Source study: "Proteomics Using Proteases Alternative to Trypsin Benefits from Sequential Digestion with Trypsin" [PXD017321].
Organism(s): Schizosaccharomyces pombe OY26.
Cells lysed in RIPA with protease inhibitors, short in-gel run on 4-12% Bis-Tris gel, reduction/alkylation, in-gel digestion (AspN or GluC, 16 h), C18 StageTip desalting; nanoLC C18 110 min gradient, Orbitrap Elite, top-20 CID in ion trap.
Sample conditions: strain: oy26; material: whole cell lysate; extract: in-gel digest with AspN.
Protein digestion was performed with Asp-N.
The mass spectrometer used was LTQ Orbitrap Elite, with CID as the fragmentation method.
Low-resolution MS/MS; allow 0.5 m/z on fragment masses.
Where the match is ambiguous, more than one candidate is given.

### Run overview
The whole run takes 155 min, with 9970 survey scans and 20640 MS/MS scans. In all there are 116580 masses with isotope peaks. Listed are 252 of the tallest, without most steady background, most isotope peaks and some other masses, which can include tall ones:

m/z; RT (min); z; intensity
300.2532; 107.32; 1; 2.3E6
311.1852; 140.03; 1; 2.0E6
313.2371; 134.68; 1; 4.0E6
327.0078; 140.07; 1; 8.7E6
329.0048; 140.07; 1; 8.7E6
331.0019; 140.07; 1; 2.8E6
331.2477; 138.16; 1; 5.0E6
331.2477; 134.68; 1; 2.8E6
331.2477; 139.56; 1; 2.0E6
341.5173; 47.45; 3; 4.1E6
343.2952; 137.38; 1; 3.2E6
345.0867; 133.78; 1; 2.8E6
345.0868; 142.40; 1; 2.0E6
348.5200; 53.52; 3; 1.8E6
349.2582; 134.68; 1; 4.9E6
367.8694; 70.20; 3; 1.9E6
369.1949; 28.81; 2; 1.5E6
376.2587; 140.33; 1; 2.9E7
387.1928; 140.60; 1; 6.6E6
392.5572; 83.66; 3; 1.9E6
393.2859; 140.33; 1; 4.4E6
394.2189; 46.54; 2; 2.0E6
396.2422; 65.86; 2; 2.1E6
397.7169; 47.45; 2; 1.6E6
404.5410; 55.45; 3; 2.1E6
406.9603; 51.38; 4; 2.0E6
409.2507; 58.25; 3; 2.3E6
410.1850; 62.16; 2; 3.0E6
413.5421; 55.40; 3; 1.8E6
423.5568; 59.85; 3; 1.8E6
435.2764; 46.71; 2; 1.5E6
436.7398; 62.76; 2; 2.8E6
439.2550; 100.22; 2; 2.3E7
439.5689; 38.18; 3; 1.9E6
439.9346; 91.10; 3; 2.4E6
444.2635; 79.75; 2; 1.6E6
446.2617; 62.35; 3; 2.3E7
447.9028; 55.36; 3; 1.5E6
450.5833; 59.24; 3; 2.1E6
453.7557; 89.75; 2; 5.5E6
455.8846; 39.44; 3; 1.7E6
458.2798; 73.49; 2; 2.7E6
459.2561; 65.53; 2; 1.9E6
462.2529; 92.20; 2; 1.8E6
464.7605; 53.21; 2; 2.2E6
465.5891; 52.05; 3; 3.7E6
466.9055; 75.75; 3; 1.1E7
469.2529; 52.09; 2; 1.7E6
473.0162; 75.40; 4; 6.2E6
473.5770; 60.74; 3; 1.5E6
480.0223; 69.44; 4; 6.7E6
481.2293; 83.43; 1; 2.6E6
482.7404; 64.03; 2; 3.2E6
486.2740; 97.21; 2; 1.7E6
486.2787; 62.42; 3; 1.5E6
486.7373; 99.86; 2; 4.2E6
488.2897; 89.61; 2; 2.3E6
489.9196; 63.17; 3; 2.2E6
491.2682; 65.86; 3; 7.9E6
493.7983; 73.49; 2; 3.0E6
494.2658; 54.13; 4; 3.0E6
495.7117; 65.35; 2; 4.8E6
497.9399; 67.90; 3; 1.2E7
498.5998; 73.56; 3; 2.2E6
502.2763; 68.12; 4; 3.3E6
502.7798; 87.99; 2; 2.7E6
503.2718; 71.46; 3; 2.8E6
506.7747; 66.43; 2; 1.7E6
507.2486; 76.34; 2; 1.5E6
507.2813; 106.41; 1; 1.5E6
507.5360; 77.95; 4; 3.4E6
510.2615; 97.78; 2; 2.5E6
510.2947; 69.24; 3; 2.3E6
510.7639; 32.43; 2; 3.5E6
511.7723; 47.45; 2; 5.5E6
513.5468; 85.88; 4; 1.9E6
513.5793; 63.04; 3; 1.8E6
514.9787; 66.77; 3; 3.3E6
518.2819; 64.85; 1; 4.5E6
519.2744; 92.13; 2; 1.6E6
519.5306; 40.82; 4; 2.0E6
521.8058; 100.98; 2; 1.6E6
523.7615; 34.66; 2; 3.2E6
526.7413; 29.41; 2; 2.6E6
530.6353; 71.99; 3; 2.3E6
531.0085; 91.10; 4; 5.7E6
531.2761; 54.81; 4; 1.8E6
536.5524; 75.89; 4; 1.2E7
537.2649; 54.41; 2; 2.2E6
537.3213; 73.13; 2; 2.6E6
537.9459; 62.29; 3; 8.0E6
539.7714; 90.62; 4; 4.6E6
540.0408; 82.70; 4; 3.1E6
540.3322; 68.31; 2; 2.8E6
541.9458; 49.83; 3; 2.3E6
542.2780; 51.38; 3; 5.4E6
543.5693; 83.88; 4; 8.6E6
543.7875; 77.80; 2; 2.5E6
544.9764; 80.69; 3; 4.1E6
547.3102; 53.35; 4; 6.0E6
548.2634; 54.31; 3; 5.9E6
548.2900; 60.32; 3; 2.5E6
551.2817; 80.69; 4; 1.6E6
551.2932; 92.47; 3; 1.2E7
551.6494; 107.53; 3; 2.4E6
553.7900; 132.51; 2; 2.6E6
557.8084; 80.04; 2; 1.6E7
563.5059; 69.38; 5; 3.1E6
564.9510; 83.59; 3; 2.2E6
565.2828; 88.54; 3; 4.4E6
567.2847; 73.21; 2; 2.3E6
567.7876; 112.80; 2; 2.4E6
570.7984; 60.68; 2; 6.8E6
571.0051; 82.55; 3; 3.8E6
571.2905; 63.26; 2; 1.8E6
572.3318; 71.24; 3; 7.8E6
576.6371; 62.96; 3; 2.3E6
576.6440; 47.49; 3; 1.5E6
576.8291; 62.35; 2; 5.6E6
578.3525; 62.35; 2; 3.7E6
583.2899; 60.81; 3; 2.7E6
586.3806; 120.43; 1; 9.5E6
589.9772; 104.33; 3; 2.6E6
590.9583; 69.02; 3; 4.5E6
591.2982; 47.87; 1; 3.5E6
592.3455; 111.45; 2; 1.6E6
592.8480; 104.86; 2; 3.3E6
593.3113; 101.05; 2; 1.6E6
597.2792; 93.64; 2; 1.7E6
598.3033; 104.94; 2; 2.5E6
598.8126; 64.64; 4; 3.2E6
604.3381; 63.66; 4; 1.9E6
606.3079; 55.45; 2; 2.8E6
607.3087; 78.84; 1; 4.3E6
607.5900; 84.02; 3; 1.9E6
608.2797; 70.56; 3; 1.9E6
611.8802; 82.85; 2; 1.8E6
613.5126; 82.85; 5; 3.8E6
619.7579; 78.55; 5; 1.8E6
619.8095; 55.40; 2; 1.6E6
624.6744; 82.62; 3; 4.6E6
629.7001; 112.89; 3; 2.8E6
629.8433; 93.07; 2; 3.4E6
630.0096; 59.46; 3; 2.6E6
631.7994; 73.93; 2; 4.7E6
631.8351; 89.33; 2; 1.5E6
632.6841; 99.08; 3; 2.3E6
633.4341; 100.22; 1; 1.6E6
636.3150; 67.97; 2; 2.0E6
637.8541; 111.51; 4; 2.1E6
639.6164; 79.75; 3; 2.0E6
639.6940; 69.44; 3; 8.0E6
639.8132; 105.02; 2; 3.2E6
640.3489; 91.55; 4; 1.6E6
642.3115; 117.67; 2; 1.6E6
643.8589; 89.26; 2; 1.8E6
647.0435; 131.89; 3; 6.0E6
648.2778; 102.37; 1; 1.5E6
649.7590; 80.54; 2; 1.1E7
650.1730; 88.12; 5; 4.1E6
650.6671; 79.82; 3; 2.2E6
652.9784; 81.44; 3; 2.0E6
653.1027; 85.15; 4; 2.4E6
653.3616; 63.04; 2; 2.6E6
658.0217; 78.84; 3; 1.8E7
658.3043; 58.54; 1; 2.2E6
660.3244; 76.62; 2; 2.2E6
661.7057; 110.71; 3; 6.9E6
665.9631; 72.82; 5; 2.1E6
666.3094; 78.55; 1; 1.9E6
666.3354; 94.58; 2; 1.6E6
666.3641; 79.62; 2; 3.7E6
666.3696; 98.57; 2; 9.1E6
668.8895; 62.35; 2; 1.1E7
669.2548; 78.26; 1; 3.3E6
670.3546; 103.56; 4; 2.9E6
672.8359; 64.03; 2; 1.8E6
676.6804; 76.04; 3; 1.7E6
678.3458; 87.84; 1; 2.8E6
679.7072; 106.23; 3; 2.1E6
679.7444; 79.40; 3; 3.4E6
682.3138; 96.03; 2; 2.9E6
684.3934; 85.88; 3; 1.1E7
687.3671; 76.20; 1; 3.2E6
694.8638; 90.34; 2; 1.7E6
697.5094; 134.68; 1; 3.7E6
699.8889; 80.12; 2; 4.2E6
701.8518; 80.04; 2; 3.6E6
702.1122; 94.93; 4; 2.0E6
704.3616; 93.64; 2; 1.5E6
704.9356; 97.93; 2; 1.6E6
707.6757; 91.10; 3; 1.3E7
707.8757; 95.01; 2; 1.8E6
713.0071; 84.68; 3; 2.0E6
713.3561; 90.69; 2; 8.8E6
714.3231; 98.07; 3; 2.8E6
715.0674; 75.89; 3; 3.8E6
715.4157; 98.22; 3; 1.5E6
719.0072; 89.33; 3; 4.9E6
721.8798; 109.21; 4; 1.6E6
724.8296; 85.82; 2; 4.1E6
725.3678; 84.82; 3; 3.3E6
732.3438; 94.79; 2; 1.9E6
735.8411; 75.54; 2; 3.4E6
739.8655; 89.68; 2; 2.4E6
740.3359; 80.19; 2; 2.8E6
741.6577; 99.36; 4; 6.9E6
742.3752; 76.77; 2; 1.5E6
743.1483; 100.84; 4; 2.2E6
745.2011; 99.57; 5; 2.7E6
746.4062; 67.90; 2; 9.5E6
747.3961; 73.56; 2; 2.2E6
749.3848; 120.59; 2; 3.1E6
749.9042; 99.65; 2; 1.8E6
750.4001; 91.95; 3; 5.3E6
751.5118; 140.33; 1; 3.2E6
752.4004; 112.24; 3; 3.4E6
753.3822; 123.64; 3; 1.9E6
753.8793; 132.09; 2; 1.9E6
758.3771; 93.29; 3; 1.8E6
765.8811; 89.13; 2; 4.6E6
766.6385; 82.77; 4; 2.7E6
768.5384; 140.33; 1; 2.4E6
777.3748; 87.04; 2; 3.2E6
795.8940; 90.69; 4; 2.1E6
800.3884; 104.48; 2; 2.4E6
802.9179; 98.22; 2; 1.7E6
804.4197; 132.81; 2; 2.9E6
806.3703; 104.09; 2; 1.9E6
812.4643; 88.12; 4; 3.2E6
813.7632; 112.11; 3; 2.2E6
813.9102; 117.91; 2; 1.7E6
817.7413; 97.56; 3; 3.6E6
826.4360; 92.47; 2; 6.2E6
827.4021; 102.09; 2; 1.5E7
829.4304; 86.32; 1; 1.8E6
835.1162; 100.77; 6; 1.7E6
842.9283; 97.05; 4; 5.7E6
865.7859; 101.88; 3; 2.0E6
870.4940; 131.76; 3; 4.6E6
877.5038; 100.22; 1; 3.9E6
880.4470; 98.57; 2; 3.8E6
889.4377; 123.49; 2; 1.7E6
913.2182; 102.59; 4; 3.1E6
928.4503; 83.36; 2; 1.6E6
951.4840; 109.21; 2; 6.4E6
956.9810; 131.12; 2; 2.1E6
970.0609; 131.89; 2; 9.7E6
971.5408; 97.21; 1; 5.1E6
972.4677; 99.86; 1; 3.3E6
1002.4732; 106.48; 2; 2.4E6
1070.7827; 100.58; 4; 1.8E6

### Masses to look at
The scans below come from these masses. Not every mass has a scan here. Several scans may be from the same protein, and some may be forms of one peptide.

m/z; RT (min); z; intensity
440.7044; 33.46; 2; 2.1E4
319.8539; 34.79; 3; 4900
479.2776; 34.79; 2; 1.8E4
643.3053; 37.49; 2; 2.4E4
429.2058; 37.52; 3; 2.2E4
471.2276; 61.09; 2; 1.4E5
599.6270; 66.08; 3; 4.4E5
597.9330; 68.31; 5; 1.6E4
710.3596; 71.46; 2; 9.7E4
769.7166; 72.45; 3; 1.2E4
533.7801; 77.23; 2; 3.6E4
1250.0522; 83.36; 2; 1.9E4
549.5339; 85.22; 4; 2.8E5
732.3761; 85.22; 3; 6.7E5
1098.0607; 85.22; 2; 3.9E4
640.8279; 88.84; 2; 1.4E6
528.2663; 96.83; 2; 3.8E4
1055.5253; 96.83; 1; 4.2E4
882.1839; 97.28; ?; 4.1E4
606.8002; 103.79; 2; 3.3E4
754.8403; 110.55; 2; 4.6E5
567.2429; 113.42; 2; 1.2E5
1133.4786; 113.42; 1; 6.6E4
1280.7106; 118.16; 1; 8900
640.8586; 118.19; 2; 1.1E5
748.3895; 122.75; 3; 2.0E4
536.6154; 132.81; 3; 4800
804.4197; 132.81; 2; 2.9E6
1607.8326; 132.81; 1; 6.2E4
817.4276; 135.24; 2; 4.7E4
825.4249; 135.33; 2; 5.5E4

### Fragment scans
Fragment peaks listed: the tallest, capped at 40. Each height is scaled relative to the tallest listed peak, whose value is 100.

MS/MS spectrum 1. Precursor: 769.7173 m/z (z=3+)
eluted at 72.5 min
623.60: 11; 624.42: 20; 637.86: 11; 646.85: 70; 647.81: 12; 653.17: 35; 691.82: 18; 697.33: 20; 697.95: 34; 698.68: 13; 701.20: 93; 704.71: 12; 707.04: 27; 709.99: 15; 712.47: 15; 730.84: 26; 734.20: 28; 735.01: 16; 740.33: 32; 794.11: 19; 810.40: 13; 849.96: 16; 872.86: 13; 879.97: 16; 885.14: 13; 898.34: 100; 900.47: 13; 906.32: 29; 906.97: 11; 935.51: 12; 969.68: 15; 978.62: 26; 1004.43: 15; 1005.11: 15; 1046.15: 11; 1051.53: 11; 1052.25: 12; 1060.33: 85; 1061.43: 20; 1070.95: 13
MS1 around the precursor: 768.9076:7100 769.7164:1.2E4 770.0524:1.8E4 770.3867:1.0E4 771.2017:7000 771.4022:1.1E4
Proposed sequence: DDYVREKNNLSGGHILGSYVA
Estimated confidence: 0.60
Next best: something else - 0.40
Source protein: S-adenosylmethionine decarboxylase proenzyme (spe2, Q9P7E3), if the peptide is right
Matched peaks: {"y14++": 701.20, "b10++": 624.42, "b15++": 849.96, "b18++": 978.62, "b20+++": 740.33, "b7 or b16++": 906.32, "b19++ or y11": 1060.33}

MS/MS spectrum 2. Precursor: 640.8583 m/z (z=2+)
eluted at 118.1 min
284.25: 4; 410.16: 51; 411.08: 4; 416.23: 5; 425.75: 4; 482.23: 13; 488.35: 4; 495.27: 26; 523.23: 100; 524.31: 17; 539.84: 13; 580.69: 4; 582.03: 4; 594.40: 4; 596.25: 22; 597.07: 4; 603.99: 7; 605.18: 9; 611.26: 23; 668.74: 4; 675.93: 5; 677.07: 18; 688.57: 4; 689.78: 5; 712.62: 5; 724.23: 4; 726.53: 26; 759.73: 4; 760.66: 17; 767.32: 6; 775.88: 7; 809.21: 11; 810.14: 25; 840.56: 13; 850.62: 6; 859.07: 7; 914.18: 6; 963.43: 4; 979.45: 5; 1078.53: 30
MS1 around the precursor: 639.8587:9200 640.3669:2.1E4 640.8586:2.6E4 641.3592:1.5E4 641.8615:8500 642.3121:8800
Proposed sequence: DLPAGPSEVLVIA
Estimated confidence: 0.90
Source protein: Histidinol dehydrogenase (his2, Q9P777)
Matched peaks: {"b8": 767.32, "b10": 979.45, "b11": 1078.53, "y3-H2O": 284.25, "a6": 523.23}

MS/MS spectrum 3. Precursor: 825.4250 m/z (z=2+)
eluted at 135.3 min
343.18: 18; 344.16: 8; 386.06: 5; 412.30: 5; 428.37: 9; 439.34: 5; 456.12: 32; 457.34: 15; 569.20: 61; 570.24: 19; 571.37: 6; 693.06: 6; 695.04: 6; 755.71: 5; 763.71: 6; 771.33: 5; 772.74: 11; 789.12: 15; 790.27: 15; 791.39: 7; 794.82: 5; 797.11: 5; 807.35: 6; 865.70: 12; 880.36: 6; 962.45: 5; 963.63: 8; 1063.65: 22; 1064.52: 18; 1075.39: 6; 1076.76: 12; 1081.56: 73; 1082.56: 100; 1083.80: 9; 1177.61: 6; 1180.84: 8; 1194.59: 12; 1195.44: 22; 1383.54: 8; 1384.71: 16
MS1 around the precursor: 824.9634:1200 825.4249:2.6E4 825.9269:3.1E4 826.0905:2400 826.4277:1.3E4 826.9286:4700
Proposed sequence: (ac)-DANIIPVETALGFFT
Estimated confidence: 0.40
Next best: something else - 0.60
Source protein: Acid phosphatase (pho1, P08091), if the peptide is right
Matched peaks: {"y10": 1081.56, "y11": 1194.59, "b3": 343.18, "b4": 456.12, "b5": 569.20, "b13": 1383.54, "b5 isotope": 570.24}

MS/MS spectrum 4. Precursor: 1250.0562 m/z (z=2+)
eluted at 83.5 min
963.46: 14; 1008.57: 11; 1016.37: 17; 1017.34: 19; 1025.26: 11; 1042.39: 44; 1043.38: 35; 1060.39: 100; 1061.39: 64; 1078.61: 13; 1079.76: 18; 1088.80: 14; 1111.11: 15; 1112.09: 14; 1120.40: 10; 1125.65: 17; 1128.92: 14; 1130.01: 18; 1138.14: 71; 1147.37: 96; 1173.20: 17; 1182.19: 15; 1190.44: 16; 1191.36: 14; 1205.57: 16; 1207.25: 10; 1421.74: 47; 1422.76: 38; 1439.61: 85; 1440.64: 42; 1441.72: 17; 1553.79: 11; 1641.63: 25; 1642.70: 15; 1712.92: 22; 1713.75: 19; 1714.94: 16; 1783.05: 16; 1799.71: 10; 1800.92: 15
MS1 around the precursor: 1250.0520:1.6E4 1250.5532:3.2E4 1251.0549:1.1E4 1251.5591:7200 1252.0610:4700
Proposed sequence: DYASGTNHTLPTYGYASSYSGVST
Estimated confidence: 0.90
Source protein: Histidinol dehydrogenase (his2, Q9P777)
Matched peaks: {"y11": 1078.61, "y14": 1439.61, "y22++": 1111.11, "b10": 1060.39, "b13": 1421.74, "b15": 1641.63, "b16": 1712.92, "b17": 1799.71, "b22++": 1147.37, "b10-H2O": 1042.39, "b10-H2O isotope": 1043.38, "b10 isotope": 1061.39, "b13 isotope": 1422.76, "y14 isotope": 1440.64, "b15 isotope": 1642.70, "b16 isotope": 1713.75}

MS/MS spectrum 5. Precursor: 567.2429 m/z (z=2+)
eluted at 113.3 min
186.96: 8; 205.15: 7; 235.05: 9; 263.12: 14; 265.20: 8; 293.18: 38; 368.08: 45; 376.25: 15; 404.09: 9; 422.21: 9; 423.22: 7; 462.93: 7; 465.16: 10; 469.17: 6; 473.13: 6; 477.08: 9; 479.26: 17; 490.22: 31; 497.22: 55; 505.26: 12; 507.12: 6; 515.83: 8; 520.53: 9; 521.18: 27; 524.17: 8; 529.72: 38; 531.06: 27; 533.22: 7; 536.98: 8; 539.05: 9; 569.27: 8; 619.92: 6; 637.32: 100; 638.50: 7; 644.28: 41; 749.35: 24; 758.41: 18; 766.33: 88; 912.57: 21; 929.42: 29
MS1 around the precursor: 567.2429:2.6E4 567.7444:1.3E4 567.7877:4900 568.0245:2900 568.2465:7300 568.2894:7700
Proposed sequence: DFLNFEYEG
Estimated confidence: 0.99
Source protein: Acid phosphatase (pho1, P08091)
Matched peaks: {"y2": 205.15, "y3": 368.08, "y4": 497.22, "y5": 644.28, "y6": 758.41, "b2": 263.12, "b3": 376.25, "b4": 490.22, "b5": 637.32, "b6": 766.33, "b7": 929.42, "y2-H2O": 186.96, "y4-H2O": 479.26, "b4-NH3": 473.13, "b6-NH3": 749.35, "a2": 235.05, "b5 isotope": 638.50}

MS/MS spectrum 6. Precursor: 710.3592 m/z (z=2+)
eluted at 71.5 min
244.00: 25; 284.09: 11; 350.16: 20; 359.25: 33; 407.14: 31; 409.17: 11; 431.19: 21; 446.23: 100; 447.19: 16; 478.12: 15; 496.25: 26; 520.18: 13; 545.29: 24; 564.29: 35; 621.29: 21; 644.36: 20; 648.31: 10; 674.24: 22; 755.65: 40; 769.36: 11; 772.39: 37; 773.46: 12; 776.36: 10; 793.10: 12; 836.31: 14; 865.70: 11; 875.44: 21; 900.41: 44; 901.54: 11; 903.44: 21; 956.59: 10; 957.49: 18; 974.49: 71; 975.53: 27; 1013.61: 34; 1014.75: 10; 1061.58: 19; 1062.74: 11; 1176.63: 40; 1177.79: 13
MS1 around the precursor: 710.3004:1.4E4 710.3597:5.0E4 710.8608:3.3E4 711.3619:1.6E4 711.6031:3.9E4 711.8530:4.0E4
Proposed sequence: DQYLQQVVSPDK
Estimated confidence: 0.99
Source protein: Methylenetetrahydrofolate dehydrogenase [NAD(+)] (mtd1, Q9P786)
Matched peaks: {"y3": 359.25, "y4": 446.23, "y5": 545.29, "y6": 644.36, "y7": 772.39, "y8": 900.41, "y9": 1013.61, "y10": 1176.63, "b2": 244.00, "b3": 407.14, "b4": 520.18, "b5": 648.31, "b6": 776.36, "b7": 875.44, "b8": 974.49, "b9": 1061.58, "b8-NH3": 957.49, "y4 isotope": 447.19, "y7 isotope": 773.46, "y8 isotope": 901.54, "b8 isotope": 975.53, "y9 isotope": 1014.75, "b9 isotope": 1062.74, "y10 isotope": 1177.79}

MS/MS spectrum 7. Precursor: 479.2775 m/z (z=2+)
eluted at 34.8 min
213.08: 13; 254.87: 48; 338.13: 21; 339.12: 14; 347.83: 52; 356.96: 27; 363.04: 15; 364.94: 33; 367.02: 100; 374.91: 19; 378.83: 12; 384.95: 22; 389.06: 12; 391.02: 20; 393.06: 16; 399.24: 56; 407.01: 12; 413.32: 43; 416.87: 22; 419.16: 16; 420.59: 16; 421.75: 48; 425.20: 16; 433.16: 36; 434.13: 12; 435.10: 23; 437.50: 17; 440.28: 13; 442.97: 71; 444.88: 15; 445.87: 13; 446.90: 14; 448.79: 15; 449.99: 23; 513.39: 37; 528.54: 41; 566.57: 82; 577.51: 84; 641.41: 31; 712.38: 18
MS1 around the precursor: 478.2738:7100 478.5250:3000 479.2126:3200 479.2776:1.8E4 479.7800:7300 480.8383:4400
Proposed sequence: DRIQKAIN
Estimated confidence: 0.99
Source protein: Histidinol dehydrogenase (his2, Q9P777)
Matched peaks: {"y7++": 421.75, "b4": 513.39, "b5": 641.41, "b6": 712.38}

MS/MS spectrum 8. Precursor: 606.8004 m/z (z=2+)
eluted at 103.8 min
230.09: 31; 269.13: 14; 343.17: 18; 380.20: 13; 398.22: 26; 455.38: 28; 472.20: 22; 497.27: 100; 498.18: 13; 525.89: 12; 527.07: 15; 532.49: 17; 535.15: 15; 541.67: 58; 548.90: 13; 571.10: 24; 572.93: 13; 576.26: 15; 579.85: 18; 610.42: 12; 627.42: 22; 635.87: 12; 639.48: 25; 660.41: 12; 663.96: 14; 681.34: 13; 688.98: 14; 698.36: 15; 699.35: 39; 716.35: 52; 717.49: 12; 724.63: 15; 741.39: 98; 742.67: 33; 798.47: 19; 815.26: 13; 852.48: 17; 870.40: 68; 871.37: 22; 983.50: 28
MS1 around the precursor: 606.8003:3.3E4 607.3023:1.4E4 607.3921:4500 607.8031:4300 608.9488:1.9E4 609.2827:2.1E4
Proposed sequence: DNLEMLVEHI
Estimated confidence: 0.99
Source protein: Hsp70 nucleotide exchange factor fes1 (fes1, O43030)
Matched peaks: {"y2": 269.13, "y3": 398.22, "y4": 497.27, "y5": 610.42, "y6": 741.39, "y7": 870.40, "y8": 983.50, "b2": 230.09, "b3": 343.17, "b4": 472.20, "b6": 716.35, "b7": 815.26, "y3-H2O": 380.20, "b6-H2O": 698.36, "b6-NH3": 699.35, "y4 isotope": 498.18, "b6 isotope": 717.49, "y7 isotope": 871.37}

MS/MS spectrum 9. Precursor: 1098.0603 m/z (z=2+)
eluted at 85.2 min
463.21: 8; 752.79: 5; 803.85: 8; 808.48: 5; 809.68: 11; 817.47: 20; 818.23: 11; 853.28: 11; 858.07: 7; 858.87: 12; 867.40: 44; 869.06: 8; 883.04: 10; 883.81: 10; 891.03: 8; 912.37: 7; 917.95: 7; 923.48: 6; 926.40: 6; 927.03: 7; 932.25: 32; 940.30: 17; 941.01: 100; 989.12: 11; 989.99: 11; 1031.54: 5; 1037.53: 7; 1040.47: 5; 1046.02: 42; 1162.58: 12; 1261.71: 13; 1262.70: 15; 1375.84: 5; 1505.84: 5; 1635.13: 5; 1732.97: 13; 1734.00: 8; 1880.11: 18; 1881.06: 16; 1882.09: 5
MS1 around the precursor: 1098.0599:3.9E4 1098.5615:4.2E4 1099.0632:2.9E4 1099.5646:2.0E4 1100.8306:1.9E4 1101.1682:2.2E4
Proposed sequence: DSKYYVRHLVNEEVFPLS
Estimated confidence: 0.99
Source protein: Acid phosphatase (pho1, P08091)
Matched peaks: {"y4": 463.21, "y17++": 1040.47, "b7": 912.37, "b9": 1162.58, "b10": 1261.71, "b11": 1375.84, "b13++": 817.47, "b14": 1732.97, "b14++": 867.40, "b15": 1880.11, "b16++": 989.12, "b17++": 1046.02, "b8-H2O": 1031.54, "b13-H2O++": 808.48, "b14 isotope": 1734.00, "b15 isotope": 1881.06}

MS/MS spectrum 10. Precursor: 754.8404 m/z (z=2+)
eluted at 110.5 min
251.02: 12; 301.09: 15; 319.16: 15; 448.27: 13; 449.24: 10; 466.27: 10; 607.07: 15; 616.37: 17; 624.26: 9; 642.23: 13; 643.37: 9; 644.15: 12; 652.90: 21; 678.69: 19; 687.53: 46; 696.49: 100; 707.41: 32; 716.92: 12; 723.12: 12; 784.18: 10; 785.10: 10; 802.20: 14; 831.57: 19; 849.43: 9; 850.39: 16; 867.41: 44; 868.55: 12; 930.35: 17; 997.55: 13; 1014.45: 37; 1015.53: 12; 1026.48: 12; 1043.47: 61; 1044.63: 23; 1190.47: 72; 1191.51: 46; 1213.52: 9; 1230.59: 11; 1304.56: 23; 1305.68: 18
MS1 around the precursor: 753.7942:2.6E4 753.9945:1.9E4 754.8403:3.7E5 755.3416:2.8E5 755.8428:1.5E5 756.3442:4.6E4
Proposed sequence: DYSEFC(cam)KLFNSV
Estimated confidence: 0.99
Source protein: Acid phosphatase (pho1, P08091)
Matched peaks: {"y3": 319.16, "y4": 466.27, "y6": 707.41, "y7": 867.41, "y8": 1014.45, "y10": 1230.59, "b5": 642.23, "b6": 802.20, "b7": 930.35, "b8": 1043.47, "b9": 1190.47, "b10": 1304.56, "b10++": 652.90, "b11++": 696.49, "y3-H2O": 301.09, "y4-H2O": 448.27, "y7-H2O": 849.43, "y7-NH3": 850.39, "y8-NH3": 997.55, "y10-NH3": 1213.52, "b5-H2O": 624.26, "b6-H2O": 784.18, "b8-NH3": 1026.48, "a2": 251.02, "y7 isotope": 868.55, "y8 isotope": 1015.53, "b8 isotope": 1044.63, "b9 isotope": 1191.51, "b10 isotope": 1305.68}

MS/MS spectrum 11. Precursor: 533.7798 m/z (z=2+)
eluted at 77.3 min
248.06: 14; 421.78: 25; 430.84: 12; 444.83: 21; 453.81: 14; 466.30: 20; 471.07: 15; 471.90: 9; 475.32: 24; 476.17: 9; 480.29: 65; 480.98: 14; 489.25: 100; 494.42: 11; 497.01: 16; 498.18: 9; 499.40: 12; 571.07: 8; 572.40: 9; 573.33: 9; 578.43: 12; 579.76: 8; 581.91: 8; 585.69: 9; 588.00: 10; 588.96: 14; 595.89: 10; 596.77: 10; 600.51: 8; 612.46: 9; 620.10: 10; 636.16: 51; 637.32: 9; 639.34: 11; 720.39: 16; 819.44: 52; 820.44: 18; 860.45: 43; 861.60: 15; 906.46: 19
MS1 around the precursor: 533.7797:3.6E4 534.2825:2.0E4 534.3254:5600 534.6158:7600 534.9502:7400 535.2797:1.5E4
Proposed sequence: DTRLSFVSAA
Estimated confidence: 0.99
Source protein: Actin cytoskeleton-regulatory complex protein pan1 (pan1, Q10172)
Matched peaks: {"y3": 248.06, "b6": 720.39, "b7": 819.44, "b8": 906.46, "b9++": 489.25, "b7 isotope": 820.44}

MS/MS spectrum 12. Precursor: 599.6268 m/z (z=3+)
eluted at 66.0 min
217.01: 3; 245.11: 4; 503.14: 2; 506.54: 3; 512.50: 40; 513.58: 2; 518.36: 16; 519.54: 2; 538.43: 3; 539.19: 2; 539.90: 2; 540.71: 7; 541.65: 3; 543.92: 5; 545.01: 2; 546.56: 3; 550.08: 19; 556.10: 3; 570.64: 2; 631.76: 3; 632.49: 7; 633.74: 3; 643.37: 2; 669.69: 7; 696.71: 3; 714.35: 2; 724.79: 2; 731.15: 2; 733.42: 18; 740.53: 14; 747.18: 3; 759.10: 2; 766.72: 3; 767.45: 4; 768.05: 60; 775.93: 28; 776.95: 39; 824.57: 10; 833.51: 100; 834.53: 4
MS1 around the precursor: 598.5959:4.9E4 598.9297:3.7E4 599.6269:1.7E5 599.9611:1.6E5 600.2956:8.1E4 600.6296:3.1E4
Proposed sequence: no peptide assigned

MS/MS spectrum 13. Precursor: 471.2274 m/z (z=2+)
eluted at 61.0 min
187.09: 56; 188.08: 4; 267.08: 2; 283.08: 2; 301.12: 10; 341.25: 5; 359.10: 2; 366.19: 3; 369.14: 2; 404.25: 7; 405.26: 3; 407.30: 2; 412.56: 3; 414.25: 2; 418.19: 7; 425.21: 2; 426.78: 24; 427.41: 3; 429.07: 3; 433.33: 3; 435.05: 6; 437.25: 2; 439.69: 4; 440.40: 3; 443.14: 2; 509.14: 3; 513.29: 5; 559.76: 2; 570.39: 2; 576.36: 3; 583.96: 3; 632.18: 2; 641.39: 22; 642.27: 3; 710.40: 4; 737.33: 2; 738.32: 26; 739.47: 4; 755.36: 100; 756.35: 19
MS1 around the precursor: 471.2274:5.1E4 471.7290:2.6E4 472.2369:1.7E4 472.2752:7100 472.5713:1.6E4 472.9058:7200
Proposed sequence: DHIFGANPA
Estimated confidence: 0.99
Source protein: Hsp70 nucleotide exchange factor fes1 (fes1, O43030)
Matched peaks: {"y2": 187.09, "y3": 301.12, "y6": 576.36, "b3": 366.19, "b4": 513.29, "b5": 570.39, "b6": 641.39, "b7": 755.36, "b8++": 426.78, "b7-H2O": 737.33, "b7-NH3": 738.32, "b6 isotope": 642.27, "b7-NH3 isotope": 739.47, "b7 isotope": 756.35}

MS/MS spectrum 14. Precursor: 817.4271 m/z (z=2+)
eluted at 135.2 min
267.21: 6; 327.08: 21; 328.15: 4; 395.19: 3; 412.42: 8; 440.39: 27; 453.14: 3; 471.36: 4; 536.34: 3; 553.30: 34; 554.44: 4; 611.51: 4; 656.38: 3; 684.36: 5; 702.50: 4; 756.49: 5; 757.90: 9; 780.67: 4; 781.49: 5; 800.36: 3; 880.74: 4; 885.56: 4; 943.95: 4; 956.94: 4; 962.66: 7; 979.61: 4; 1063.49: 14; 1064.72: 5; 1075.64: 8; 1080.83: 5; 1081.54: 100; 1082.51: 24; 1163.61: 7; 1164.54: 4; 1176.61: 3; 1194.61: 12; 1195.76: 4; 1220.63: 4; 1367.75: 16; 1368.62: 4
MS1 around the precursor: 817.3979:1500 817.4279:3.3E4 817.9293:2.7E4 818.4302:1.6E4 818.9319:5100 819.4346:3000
Proposed sequence: (+26)-DANIIPVETALGFFT
Estimated confidence: 0.85
Next best: something else - 0.15
Source protein: Acid phosphatase (pho1, P08091)
Matched peaks: {"y2": 267.21, "y4": 471.36, "y7": 756.49, "y8": 885.56, "y10": 1081.54, "y11": 1194.61, "b3": 327.08, "b4": 440.39, "b5": 553.30, "b9": 979.61, "b11": 1163.61, "b12": 1220.63, "b13": 1367.75, "y4-H2O": 453.14, "y10-H2O": 1063.49, "y11-H2O": 1176.61, "b5-NH3": 536.34, "b9-NH3": 962.66, "a4": 412.42, "b5 isotope": 554.44, "y10 isotope": 1082.51, "b11 isotope": 1164.54, "y11 isotope": 1195.76, "b13 isotope": 1368.62}

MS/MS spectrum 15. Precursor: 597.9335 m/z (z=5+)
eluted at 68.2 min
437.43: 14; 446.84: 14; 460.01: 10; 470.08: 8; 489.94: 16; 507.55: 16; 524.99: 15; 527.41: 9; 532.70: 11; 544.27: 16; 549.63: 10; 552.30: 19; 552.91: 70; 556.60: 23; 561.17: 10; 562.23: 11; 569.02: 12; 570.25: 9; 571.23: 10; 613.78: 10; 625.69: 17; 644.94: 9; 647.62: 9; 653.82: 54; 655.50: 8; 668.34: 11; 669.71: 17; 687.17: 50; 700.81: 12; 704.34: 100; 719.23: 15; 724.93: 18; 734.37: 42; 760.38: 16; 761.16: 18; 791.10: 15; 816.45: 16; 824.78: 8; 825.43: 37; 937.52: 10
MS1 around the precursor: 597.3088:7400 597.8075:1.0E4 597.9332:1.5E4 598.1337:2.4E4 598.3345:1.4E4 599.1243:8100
Proposed sequence: none found

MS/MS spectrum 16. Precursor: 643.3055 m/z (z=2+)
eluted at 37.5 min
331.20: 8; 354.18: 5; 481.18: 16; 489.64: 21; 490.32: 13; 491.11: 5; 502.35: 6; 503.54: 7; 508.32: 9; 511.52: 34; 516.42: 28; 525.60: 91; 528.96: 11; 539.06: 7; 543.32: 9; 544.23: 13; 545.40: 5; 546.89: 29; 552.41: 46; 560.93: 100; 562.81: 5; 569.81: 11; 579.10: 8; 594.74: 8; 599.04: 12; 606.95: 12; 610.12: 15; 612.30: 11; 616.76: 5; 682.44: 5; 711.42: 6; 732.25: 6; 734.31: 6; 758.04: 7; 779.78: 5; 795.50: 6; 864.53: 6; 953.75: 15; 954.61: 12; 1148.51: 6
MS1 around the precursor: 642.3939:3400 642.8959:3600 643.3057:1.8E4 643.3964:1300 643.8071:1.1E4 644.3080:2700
Proposed sequence: HGSRNPTGGNAAF
Estimated confidence: 0.99
Source protein: Acid phosphatase (pho1, P08091)
Matched peaks: {"y8": 734.31, "y12": 1148.51, "b5": 552.41, "b9": 864.53, "b10++": 489.64, "b11++": 525.60, "b12++": 560.93, "b7-H2O": 732.25}

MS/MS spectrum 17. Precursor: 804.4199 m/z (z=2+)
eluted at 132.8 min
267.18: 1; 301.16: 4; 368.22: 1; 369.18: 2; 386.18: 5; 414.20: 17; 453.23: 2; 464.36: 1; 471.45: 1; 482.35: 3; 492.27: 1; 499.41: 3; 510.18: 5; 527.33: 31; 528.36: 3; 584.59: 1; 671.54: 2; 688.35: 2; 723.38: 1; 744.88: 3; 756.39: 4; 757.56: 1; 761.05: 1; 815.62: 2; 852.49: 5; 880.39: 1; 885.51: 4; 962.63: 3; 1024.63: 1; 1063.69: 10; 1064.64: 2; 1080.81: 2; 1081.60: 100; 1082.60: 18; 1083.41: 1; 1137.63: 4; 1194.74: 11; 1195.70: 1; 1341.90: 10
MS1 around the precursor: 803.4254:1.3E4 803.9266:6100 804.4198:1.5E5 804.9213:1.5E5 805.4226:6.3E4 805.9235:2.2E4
Compared with scan 14, the neutral mass is about 26.01 Da lighter. The peaks in common include that scan's y2, y7, y8 and y10. Shifted by that mass: that scan's b3 to 301.16, b5 to 527.33, b11 to 1137.63, b13 to 1341.90.
Proposed sequence: DANIIPVETALGFFT
Estimated confidence: 0.99
Source protein: Acid phosphatase (pho1, P08091)
Matched peaks: {"y2": 267.18, "y7": 756.39, "y8": 885.51, "y10": 1081.60, "b3": 301.16, "b5": 527.33, "b8": 852.49, "b10": 1024.63, "b11": 1137.63, "b13": 1341.90, "y4-H2O": 453.23, "y10-H2O": 1063.69, "b5-NH3": 510.18, "a4": 386.18, "a5": 499.41, "y3 or b4": 414.20, "y11 or b12": 1194.74, "b5 isotope": 528.36, "y7 isotope": 757.56, "y10-H2O isotope": 1064.64, "y10 isotope": 1082.60}

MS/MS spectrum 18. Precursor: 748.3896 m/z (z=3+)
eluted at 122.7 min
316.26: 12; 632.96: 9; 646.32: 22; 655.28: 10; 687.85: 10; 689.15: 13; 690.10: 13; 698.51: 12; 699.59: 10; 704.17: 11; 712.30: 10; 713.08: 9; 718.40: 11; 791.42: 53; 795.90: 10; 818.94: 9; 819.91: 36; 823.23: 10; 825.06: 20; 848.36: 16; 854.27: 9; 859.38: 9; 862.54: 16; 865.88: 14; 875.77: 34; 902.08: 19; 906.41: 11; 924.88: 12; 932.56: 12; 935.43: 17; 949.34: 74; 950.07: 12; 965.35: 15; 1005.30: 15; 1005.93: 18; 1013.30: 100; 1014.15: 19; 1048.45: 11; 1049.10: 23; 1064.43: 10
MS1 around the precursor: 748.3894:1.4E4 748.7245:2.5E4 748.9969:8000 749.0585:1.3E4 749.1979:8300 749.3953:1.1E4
Proposed sequence: DINEVDHTIASLSLKLFQAE
Estimated confidence: 0.99
Source protein: Actin cytoskeleton-regulatory complex protein pan1 (pan1, Q10172)
Matched peaks: {"y8": 935.43, "b12++": 655.28, "b13++": 698.51, "b15++": 818.94, "b16++": 875.77, "b17++": 949.34, "b18++": 1013.30}

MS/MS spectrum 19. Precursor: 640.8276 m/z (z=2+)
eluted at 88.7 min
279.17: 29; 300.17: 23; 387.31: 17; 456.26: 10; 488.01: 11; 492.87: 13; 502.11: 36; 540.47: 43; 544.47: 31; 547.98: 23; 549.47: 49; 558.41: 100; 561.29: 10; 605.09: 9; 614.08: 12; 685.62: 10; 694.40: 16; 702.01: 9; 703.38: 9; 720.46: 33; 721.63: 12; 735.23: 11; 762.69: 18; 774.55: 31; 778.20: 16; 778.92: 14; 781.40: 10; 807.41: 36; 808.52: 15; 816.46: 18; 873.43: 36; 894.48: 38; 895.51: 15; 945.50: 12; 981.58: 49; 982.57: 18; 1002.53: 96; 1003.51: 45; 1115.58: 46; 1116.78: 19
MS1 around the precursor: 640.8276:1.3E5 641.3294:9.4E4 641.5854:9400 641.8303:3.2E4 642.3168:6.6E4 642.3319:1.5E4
Proposed sequence: DALSSSGRVELF
Estimated confidence: 0.99
Source protein: Acid phosphatase (pho1, P08091)
Matched peaks: {"y2": 279.17, "y6": 720.46, "y7": 807.41, "y8": 894.48, "y9": 981.58, "y10++": 547.98, "b3": 300.17, "b4": 387.31, "b6": 561.29, "b9": 873.43, "b10": 1002.53, "b11": 1115.58, "b11++": 558.41, "y6-NH3": 703.38, "b5-H2O": 456.26, "y6 isotope": 721.63, "y7 isotope": 808.52, "y8 isotope": 895.51, "y9 isotope": 982.57, "b10 isotope": 1003.51}

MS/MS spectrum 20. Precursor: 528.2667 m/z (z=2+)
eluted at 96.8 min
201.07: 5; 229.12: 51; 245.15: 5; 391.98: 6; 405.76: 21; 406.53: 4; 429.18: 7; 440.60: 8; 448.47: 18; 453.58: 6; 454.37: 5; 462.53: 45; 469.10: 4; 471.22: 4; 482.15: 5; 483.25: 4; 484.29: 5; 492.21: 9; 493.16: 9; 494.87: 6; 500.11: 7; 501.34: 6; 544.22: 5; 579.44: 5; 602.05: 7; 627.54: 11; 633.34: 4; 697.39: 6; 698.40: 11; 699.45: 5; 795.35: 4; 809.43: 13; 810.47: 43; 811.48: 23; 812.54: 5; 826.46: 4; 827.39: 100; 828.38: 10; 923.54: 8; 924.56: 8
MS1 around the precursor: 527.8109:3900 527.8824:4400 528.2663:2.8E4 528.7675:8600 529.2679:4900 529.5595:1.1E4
Proposed sequence: DAIEDPSVPL
Estimated confidence: 0.90
Source protein: Hsp70 nucleotide exchange factor fes1 (fes1, O43030)
Matched peaks: {"y2": 229.12, "y6": 627.54, "b4": 429.18, "b5": 544.22, "b8": 827.39, "b8-H2O": 809.43, "b8 isotope": 828.38}

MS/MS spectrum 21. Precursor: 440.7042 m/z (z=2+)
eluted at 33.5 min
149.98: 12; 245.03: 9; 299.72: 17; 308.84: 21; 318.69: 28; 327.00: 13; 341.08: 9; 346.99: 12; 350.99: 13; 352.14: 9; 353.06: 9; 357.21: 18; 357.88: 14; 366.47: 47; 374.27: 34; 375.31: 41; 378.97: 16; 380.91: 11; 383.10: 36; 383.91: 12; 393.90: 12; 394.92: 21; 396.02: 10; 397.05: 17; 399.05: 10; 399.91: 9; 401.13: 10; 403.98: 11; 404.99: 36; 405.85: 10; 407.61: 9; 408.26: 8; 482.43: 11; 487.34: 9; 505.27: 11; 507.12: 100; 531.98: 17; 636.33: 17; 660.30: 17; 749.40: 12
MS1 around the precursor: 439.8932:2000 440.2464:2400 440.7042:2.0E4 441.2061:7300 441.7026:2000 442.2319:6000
Proposed sequence: DEMRKAM
Estimated confidence: 0.99
Source protein: Hsp70 nucleotide exchange factor fes1 (fes1, O43030)
Matched peaks: {"y1": 149.98, "y4": 505.27, "y5": 636.33, "y5++": 318.69, "y6++": 383.10, "b2": 245.03, "b5": 660.30, "b6++": 366.47, "y6-H2O++": 374.27}

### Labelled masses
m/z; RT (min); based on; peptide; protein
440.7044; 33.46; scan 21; DEMRKAM; fes1
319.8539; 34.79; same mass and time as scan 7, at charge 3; DRIQKAIN; his2
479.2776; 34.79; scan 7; DRIQKAIN; his2
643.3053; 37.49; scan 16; HGSRNPTGGNAAF; pho1
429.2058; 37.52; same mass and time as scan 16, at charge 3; HGSRNPTGGNAAF; pho1
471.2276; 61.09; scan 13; DHIFGANPA; fes1
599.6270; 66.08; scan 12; unknown; -
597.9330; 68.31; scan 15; unknown; -
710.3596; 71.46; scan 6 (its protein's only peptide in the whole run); DQYLQQVVSPDK; mtd1 (rests on one peptide)
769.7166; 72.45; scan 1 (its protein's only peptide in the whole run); DDYVREKNNLSGGHILGSYVA (uncertain); spe2, if the peptide is right (rests on one peptide)
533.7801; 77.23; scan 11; DTRLSFVSAA; pan1
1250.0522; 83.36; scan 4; DYASGTNHTLPTYGYASSYSGVST; his2
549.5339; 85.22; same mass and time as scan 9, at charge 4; DSKYYVRHLVNEEVFPLS; pho1
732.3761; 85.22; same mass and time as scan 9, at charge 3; DSKYYVRHLVNEEVFPLS; pho1
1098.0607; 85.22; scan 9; DSKYYVRHLVNEEVFPLS; pho1
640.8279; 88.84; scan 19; DALSSSGRVELF; pho1
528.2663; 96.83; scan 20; DAIEDPSVPL; fes1
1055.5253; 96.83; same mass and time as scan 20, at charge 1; DAIEDPSVPL; fes1
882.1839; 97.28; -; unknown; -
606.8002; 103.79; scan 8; DNLEMLVEHI; fes1
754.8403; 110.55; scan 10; DYSEFC(cam)KLFNSV; pho1
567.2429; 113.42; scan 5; DFLNFEYEG; pho1
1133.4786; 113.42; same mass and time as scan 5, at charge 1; DFLNFEYEG; pho1
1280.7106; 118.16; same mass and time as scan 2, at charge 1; DLPAGPSEVLVIA; his2
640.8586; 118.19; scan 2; DLPAGPSEVLVIA; his2
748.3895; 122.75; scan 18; DINEVDHTIASLSLKLFQAE; pan1
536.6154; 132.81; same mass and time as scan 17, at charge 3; DANIIPVETALGFFT; pho1
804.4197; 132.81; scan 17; DANIIPVETALGFFT; pho1
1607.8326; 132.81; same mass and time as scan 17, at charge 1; DANIIPVETALGFFT; pho1
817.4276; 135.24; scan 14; (+26)-DANIIPVETALGFFT; pho1
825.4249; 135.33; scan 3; (ac)-DANIIPVETALGFFT (only a guess); pho1, if the peptide is right

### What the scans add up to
- Scans 2, 4 and 7: 3 peptides of Histidinol dehydrogenase (his2, Q9P777). These scans cover residues 238-250, 288-295 and 369-392 of its 439 residues.
- Scans 5, 9, 10, 14, 16, 17 and 19: 6 peptides of Acid phosphatase (pho1, P08091). These scans cover residues 69-81, 125-136, 264-284, 331-345 and 385-402 of its 453 residues. Scan 3 may belong here too.
- Scans 8, 13, 20 and 21: 4 peptides of Hsp70 nucleotide exchange factor fes1 (fes1, O43030). These scans cover residues 33-58 and 66-75 of its 287 residues.
- Scans 11 and 18: 2 peptides of Actin cytoskeleton-regulatory complex protein pan1 (pan1, Q10172). These scans cover residues 271-280 and 1076-1095 of its 1794 residues.